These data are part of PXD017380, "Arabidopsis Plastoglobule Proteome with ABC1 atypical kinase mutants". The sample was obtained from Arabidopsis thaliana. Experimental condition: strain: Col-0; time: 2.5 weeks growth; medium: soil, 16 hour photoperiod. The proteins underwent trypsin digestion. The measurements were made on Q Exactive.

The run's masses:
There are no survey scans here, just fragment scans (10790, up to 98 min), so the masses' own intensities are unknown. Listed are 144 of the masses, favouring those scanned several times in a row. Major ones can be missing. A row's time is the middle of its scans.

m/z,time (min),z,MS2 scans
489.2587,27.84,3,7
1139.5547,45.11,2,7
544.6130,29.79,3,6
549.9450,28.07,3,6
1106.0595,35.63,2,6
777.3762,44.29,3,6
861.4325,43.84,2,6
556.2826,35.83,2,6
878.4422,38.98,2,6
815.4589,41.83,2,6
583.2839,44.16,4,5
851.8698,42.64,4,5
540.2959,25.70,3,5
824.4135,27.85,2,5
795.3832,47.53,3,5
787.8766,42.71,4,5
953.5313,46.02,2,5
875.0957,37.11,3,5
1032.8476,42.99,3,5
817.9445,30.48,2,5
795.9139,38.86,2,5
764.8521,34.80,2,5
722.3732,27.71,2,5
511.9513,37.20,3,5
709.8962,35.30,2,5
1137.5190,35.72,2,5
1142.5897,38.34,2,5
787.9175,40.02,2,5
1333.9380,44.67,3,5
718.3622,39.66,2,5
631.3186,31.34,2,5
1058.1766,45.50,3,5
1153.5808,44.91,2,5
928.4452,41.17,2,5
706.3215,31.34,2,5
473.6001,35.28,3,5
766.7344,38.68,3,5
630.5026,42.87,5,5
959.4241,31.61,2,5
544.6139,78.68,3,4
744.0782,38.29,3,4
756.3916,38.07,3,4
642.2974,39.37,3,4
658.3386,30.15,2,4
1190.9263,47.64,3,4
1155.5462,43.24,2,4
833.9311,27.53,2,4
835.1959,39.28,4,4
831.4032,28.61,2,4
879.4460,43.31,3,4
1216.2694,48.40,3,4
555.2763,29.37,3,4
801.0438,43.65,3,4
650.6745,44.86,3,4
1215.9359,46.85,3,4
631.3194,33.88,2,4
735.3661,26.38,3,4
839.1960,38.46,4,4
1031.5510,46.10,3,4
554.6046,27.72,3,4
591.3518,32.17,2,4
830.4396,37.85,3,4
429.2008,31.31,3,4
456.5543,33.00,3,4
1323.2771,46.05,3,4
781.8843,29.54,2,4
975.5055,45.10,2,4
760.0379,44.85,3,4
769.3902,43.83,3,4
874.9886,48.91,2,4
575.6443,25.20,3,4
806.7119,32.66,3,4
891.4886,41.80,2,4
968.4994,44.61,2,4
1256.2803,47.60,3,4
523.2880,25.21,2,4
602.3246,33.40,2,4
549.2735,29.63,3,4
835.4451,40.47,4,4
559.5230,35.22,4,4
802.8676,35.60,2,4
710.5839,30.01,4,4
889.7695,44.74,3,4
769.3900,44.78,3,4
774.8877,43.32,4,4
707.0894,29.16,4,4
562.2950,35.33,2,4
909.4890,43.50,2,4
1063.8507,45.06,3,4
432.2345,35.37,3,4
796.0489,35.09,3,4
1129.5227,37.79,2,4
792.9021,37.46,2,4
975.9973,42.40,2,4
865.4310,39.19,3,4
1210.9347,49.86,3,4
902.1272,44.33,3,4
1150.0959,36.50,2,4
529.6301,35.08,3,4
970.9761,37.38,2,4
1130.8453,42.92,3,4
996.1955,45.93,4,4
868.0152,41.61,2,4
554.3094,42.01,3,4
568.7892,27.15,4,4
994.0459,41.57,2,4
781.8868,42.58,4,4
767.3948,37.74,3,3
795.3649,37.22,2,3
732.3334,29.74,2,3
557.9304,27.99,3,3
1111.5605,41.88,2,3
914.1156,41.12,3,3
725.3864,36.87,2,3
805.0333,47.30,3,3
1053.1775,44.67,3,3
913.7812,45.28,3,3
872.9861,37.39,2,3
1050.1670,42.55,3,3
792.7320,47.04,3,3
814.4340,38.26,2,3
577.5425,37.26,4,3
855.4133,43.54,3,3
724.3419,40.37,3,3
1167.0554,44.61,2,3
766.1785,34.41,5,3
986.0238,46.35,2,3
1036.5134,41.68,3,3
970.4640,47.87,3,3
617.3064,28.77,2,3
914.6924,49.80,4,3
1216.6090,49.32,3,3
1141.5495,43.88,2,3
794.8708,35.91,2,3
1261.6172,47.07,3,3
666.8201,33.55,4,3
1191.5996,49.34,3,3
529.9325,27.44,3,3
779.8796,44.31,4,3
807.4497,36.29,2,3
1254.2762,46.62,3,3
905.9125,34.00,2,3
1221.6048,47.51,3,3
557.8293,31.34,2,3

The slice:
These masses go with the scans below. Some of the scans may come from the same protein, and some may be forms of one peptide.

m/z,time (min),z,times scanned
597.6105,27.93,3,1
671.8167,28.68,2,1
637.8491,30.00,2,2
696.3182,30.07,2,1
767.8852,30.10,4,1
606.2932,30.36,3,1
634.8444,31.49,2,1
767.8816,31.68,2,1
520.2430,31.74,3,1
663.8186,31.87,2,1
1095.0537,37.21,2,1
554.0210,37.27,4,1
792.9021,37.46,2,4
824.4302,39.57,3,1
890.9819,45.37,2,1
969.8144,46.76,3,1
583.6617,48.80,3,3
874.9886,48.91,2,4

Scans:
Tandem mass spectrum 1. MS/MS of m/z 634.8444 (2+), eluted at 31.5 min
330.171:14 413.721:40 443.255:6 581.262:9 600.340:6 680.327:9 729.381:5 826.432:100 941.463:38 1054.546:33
Best hit: ITLDPEDPAAVK
Estimated confidence: strong
Ion assignments: 413.72 = y8++ | 443.26 = b4 | 581.26 = internal-PEDPAA | 600.34 = y6 | 729.38 = y7 | 826.43 = y8 | 941.46 = y9 | 1054.55 = y10

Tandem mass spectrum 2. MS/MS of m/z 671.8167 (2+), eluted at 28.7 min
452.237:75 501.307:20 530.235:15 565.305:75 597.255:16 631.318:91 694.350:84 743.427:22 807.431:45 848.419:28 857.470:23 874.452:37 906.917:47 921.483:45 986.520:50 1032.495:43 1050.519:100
Best hit: YEENLELSM[Oxidation]AK
Estimated confidence: very strong
Ion assignments: 452.24 = y8-H2O++ | 501.31 = y5-CH4SO | 565.31 = y5 | 694.35 = y6 | 807.43 = y7 | 921.48 = y8 | 986.52 = y9-CH4SO | 1032.50 = y9-H2O | 1050.52 = y9

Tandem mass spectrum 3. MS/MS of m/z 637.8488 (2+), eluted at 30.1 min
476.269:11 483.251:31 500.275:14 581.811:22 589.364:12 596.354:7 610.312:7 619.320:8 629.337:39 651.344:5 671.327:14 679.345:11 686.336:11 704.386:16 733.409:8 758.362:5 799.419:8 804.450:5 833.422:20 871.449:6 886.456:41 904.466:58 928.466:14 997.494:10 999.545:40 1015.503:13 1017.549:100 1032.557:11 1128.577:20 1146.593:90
Best hit: KELAEDIESLK
Estimated confidence: very strong
Ion assignments: 476.27 = y4 | 500.28 = y9-H2O++ | 589.36 = y5 | 629.34 = prec-NH3++ | 686.34 = b6 | 704.39 = y6 | 799.42 = b7 | 833.42 = y7 | 886.46 = y8-H2O | 904.47 = y8 | 928.47 = b8 | 997.49 = b9-H2O | 999.55 = y9-H2O | 1015.50 = b9 | 1017.55 = y9 | 1128.58 = b10 | 1146.59 = y10

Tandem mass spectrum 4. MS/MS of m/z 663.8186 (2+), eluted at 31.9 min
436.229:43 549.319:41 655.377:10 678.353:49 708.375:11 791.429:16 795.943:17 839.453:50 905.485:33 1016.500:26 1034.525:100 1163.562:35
Against scan 2, the neutral mass is about 16.00 Da lighter. Moved by the same mass: scan 2's y5 to 549.32, y6 to 678.35, y7 to 791.43, y8 to 905.49, y9 to 1034.53.
Best hit: YEENLELSMAK
Estimated confidence: very strong
Ion assignments: 436.23 = y4 | 549.32 = y5 | 678.35 = y6 | 791.43 = y7 | 905.49 = y8 | 1016.50 = y9-H2O | 1034.53 = y9 | 1163.56 = y10

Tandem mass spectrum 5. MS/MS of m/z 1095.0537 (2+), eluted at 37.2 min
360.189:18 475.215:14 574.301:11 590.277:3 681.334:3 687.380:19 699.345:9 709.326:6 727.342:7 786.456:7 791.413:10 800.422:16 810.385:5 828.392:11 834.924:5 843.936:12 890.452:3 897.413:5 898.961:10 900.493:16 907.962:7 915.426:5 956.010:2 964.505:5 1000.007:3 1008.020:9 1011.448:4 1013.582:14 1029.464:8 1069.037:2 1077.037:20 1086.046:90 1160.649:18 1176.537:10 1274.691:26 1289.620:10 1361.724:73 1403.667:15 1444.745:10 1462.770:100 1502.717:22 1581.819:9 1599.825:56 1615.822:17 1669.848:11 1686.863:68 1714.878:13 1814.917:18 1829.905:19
Best hit: SSSLQSHTSNFLNVLVDANR
Estimated confidence: very strong
Ion assignments: 574.30 = y5 | 590.28 = b6 | 687.38 = y6 | 699.35 = a7 | 709.33 = b7-H2O | 727.34 = b7 | 786.46 = y7 | 791.41 = y14-H2O++ | 800.42 = y14++ | 810.39 = b8-H2O | 828.39 = b8 | 834.92 = y15-H2O++ | 843.94 = y15++ | 897.41 = b9-H2O | 898.96 = y16-H2O++ | 900.49 = y8 | 907.96 = y16++ | 915.43 = b9 | 964.51 = y17++ | 1008.02 = y18++ | 1011.45 = b10-H2O | 1013.58 = y9 | 1029.46 = b10 | 1086.05 = prec-H2O++ | 1160.65 = y10 | 1176.54 = b11 | 1274.69 = y11 | 1289.62 = b12 | 1361.72 = y12 | 1403.67 = b13 | 1444.75 = y13-H2O | 1462.77 = y13 | 1502.72 = b14 | 1581.82 = y14-H2O | 1599.83 = y14 | 1615.82 = b15 | 1669.85 = y15-NH3 | 1686.86 = y15 | 1714.88 = b16 | 1814.92 = y16 | 1829.91 = b17

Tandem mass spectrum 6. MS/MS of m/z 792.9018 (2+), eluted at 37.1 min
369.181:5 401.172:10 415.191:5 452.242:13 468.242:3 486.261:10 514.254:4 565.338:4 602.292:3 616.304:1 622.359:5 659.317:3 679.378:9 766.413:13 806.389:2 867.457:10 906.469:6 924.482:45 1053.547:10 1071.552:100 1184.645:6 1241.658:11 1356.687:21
Best hit: VEDGIFGTSGGIGFTK
Estimated confidence: very strong
Ion assignments: 401.17 = b4 | 486.26 = a5 | 514.25 = b5 | 565.34 = y5 | 622.36 = y6 | 679.38 = y7 | 766.41 = y8 | 867.46 = y9 | 906.47 = y10-H2O | 924.48 = y10 | 1053.55 = y11-H2O | 1071.55 = y11 | 1184.65 = y12 | 1241.66 = y13 | 1356.69 = y14

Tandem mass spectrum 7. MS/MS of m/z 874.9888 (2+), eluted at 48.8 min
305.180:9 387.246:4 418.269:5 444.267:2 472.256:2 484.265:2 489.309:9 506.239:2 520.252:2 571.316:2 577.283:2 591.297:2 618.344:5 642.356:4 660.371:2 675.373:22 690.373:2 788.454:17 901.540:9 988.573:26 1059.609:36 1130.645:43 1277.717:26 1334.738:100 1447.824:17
Best hit: VAMIGFAASLLGEALTGK
Estimated confidence: very strong
Ion assignments: 305.18 = y3 | 418.27 = y4 | 444.27 = a5 | 472.26 = b5 | 489.31 = y5 | 618.34 = y6 | 675.37 = y7 | 690.37 = b7 | 788.45 = y8 | 901.54 = y9 | 988.57 = y10 | 1059.61 = y11 | 1130.65 = y12 | 1277.72 = y13 | 1334.74 = y14 | 1447.82 = y15

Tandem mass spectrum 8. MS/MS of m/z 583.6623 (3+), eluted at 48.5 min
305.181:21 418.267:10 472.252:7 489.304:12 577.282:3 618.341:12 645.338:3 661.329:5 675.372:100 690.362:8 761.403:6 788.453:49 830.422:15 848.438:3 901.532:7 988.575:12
The same neutral mass as scan 7, in a different charge state and at about the same time. Recurring here: scan 7's y3, y4, y5, y6, y7, y8, y9 and y10.
Best hit: VAMIGFAASLLGEALTGK
Estimated confidence: very strong
Ion assignments: 305.18 = y3 | 418.27 = y4 | 472.25 = b5 | 489.30 = y5 | 618.34 = y6 | 675.37 = y7 | 690.36 = b7 | 761.40 = b8 | 788.45 = y8 | 830.42 = b9-H2O | 848.44 = b9 | 901.53 = y9 | 988.58 = y10

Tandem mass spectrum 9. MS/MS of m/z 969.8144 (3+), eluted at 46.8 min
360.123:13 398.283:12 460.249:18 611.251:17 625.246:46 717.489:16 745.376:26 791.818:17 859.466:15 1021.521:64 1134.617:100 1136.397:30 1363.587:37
Best hit: C[+71.0371]GGAVDDDM[+15.9949]ANIIVAQLLYLDAVDPTK
Estimated confidence: weak
Ion assignments: 460.25 = y4 | 745.38 = y7 | 1021.52 = y9 | 1134.62 = y10 | 1136.40 = b11

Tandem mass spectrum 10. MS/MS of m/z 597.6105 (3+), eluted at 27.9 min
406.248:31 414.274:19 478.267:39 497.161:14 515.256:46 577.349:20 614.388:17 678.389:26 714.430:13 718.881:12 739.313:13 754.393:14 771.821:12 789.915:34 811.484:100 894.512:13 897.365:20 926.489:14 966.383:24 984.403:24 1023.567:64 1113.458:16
Best hit: DTAIHEDDSETVAM[Oxidation]IK
Estimated confidence: strong
Ion assignments: 414.27 = y4-CH4SO | 478.27 = y4 | 577.35 = y5 | 614.39 = y6-CH4SO | 678.39 = y6 | 897.37 = b8 | 966.38 = b9-H2O | 984.40 = b9 | 1113.46 = b10

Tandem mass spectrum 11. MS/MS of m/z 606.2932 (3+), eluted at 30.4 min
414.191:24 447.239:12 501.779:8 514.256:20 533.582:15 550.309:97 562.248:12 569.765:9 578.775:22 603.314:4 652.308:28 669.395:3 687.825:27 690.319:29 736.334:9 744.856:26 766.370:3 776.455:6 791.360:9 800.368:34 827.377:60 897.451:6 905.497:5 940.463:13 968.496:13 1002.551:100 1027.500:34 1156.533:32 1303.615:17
Best hit: SLQNAFESIHQDNSAR
Estimated confidence: very strong
Ion assignments: 414.19 = y7++ | 447.24 = y4 | 514.26 = b5 | 562.25 = y5 | 569.77 = y10-H2O++ | 578.78 = y10++ | 652.31 = y11++ | 687.83 = y12++ | 690.32 = y6 | 736.33 = y13-NH3++ | 744.86 = y13++ | 800.37 = y14-NH3++ | 827.38 = y7 | 940.46 = y8 | 1027.50 = y9 | 1156.53 = y10 | 1303.62 = y11

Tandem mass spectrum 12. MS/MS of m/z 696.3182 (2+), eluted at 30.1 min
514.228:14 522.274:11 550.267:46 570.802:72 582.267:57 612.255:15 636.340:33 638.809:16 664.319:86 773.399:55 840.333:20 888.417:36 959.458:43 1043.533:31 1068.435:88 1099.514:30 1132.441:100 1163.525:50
Best hit: DLGM[Oxidation]ADHGGFDLK
Estimated confidence: very strong
Ion assignments: 550.27 = y11-CH4SO++ | 582.27 = y11++ | 636.34 = y6 | 638.81 = y12++ | 664.32 = prec-CH4SO++ | 773.40 = y7 | 888.42 = y8 | 959.46 = y9 | 1132.44 = b11 | 1163.53 = y11

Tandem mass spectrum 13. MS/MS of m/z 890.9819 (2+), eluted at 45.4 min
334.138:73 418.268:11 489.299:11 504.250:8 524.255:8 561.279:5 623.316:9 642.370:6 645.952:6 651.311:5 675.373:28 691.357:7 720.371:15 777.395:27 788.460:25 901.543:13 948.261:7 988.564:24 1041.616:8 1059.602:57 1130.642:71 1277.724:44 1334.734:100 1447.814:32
Relative to scan 8, the neutral mass is about 31.98 Da heavier. The peaks in common include scan 8's y4, y5, y7, y8, y9 and y10.
Best hit: VAM[Dioxidation]IGFAASLLGEALTGK
Estimated confidence: strong
Ion assignments: 334.14 = b3 | 418.27 = y4 | 489.30 = y5 | 504.25 = b5 | 651.31 = b6 | 675.37 = y7 | 788.46 = y8 | 901.54 = y9 | 988.56 = y10 | 1059.60 = y11 | 1130.64 = y12 | 1277.72 = y13 | 1334.73 = y14 | 1447.81 = y15

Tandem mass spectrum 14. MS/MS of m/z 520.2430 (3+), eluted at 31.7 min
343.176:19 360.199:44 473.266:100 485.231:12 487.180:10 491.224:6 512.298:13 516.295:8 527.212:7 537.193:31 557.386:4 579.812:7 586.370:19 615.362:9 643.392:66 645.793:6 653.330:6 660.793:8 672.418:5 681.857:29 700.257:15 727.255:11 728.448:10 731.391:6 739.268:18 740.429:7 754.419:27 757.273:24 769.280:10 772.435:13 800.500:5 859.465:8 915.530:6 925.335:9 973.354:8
Best hit: SPAEGAYSEGLLNAR with an aluminium ion in place of three protons (+23.958 Da) (unlocalised)
Estimated confidence: weak
Ion assignments: 343.18 = y3-NH3 | 360.20 = y3 | 537.19 = b6 | 586.37 = y5 | 643.39 = y6 | 700.26 = b7 | 754.42 = y7-H2O | 769.28 = b8-H2O | 772.44 = y7 | 859.47 = y8 | 973.35 = b10

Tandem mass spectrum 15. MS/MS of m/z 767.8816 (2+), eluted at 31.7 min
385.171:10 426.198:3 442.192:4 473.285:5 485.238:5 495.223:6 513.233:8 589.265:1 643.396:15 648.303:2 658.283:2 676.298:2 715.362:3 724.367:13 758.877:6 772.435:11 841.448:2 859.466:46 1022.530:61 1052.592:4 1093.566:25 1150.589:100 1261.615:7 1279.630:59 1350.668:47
Best hit: SPAEGAYSEGLLNAR
Estimated confidence: very strong
Ion assignments: 385.17 = b4 | 426.20 = internal-PAEGA | 442.19 = b5 | 473.29 = y4 | 485.24 = a6 | 495.22 = b6-H2O | 513.23 = b6 | 589.27 = internal-PAEGAY | 643.40 = y6 | 648.30 = a7 | 658.28 = b7-H2O | 676.30 = b7 | 715.36 = y14-H2O++ | 724.37 = y14++ | 758.88 = prec-H2O++ | 772.44 = y7 | 841.45 = y8-H2O | 859.47 = y8 | 1022.53 = y9 | 1093.57 = y10 | 1150.59 = y11 | 1261.62 = y12-H2O | 1279.63 = y12 | 1350.67 = y13

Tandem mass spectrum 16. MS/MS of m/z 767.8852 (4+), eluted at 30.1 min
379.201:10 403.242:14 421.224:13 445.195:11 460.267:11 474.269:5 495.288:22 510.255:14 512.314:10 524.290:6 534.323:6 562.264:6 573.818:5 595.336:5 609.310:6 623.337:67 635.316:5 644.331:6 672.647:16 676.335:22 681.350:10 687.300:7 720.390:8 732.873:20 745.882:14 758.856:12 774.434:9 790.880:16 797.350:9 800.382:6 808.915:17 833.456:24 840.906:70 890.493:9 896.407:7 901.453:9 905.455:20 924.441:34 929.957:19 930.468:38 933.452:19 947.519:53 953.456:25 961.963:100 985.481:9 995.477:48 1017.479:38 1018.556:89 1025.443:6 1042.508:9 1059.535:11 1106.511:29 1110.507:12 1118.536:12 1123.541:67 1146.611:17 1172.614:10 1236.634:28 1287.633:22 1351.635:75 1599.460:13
Best hit: IMIHQPLGGAQGGQTDIDIQANEM[Oxidation]LHHK
Estimated confidence: very strong
Ion assignments: 421.22 = y3 | 445.20 = internal-TDID | 474.27 = b9++ | 510.26 = internal-MIHQ | 524.29 = internal-PLGGAQ | 534.32 = y4 | 562.26 = y9++ | 573.82 = b11++ | 623.34 = b5 | 644.33 = y11-CH4SO++ | 676.34 = y11++ | 681.35 = y5 | 720.39 = b6 | 732.87 = y12++ | 808.92 = y14-CH4SO++ | 840.91 = y14++ | 890.49 = b8 | 896.41 = y15-NH3++ | 901.45 = y16-CH4SO++ | 924.44 = y7 | 929.96 = y17-CH4SO++ | 933.45 = y16++ | 947.52 = b9 | 953.46 = y17-NH3++ | 961.96 = y17++ | 995.48 = y8 | 1017.48 = y18-NH3++ | 1018.56 = b10 | 1059.54 = y9-CH4SO | 1106.51 = y9-NH3 | 1118.54 = y21++ | 1123.54 = y9 | 1146.61 = b11 | 1236.63 = y10 | 1287.63 = y24++ | 1351.64 = y11

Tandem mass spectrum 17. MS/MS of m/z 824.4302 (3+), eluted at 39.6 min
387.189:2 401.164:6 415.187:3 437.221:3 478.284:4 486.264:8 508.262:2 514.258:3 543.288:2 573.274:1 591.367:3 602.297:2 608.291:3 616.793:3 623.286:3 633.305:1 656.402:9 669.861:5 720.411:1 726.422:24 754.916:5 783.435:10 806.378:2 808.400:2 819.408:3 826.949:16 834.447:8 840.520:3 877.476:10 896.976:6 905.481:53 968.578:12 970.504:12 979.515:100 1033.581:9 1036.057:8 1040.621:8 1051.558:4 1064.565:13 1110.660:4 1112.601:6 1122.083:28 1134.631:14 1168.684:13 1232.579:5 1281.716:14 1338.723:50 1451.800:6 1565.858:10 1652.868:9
Relative to scan 6, this peptide measures about 886.48 Da heavier. Shared peaks include scan 6's b4 and b5. Shifted by that mass: scan 6's y5 to 1451.80 (y13 here), y7 to 1565.86 (y15 here), y8 to 1652.87 (y16 here).
Best hit: VEDGIFGTSGGIGFTKANELFVGR
Estimated confidence: very strong
Ion assignments: 401.16 = b4 | 415.19 = internal-EDGI | 478.28 = y4 | 514.26 = b5 | 591.37 = y5 | 669.86 = y12++ | 720.41 = y6 | 754.92 = y14++ | 783.44 = y15++ | 819.41 = b17++ | 826.95 = y16++ | 834.45 = y7 | 877.48 = y17++ | 896.98 = y18-H2O++ | 905.48 = y8 | 970.50 = y19-H2O++ | 979.52 = y19++ | 1033.58 = y9 | 1036.06 = y20++ | 1064.57 = y21++ | 1122.08 = y22++ | 1134.63 = y10 | 1281.72 = y11 | 1338.72 = y12 | 1451.80 = y13 | 1565.86 = y15 | 1652.87 = y16
Probable co-eluting peptide: FAM[Oxidation]LGAAGAIAPEILGK (2+), giving 656.40 = y6 | 840.52 = y8 | 968.58 = y10 | 1110.66 = y12

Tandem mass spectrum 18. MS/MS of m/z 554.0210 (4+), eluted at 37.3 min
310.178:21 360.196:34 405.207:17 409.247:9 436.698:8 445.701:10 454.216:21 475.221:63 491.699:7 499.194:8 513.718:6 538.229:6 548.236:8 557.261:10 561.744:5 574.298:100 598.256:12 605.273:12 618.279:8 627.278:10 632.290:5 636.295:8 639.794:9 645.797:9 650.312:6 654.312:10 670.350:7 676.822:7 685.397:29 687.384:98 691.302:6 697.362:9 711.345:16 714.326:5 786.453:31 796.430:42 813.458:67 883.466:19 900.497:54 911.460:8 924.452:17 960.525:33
Best hit: SSSLQSHTSNFLNVLVDANR + an aluminium ion in place of three protons (+23.958 Da) (site open)
Estimated confidence: weak
Ion assignments: 360.20 = y3 | 454.22 = y8-NH3++ | 499.19 = y4 | 598.26 = y5 | 636.30 = b12-H2O++ | 711.35 = y6 | 924.45 = y8

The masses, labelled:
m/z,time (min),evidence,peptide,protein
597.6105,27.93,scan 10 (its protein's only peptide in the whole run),DTAIHEDDSETVAM[Oxidation]IK,NIFU5 (rests on one peptide)
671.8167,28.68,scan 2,YEENLELSM[Oxidation]AK,At2g21870
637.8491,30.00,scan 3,KELAEDIESLK,CURT1A
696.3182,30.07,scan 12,DLGM[Oxidation]ADHGGFDLK,Riboflavin synthase (A0A7G2E9R5)
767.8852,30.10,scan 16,IMIHQPLGGAQGGQTDIDIQANEM[Oxidation]LHHK,CLPP5
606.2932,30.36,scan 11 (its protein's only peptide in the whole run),SLQNAFESIHQDNSAR,At4g16800 (rests on one peptide)
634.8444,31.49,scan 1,ITLDPEDPAAVK,At2g21870
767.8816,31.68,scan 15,SPAEGAYSEGLLNAR,hypothetical protein (A0A654EN28)
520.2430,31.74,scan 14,"SPAEGAYSEGLLNAR and an aluminium ion in place of three protons (+23.958 Da), position not fixed by the fragments (only a guess)","hypothetical protein (A0A654EN28), if the peptide is right"
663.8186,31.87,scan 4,YEENLELSMAK,At2g21870
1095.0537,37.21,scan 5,SSSLQSHTSNFLNVLVDANR,ATPD
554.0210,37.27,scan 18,"SSSLQSHTSNFLNVLVDANR, carrying an aluminium ion in place of three protons (+23.958 Da) at an undetermined site (only a guess)","ATPD, if the peptide is right"
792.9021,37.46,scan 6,VEDGIFGTSGGIGFTK,PSBS
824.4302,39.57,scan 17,VEDGIFGTSGGIGFTKANELFVGR,PSBS
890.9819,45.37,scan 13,VAM[Dioxidation]IGFAASLLGEALTGK,PSBS
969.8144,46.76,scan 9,C[+71.0371]GGAVDDDM[+15.9949]ANIIVAQLLYLDAVDPTK (uncertain),"CLPP5, if the peptide is right"
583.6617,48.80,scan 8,VAMIGFAASLLGEALTGK,PSBS
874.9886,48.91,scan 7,VAMIGFAASLLGEALTGK,PSBS

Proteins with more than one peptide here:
- Scans 1, 2 and 4: 2 peptides of Probable ATP synthase 24 kDa subunit, mitochondrial (At2g21870, Q9SJ12). These scans cover residues 70-81 and 190-200 of its 240 residues.
- Scans 6, 7, 8, 13 and 17: 3 peptides of Photosystem II 22 kDa protein, chloroplastic (PSBS, Q9XF91). These scans cover residues 72-113 of its 265 residues.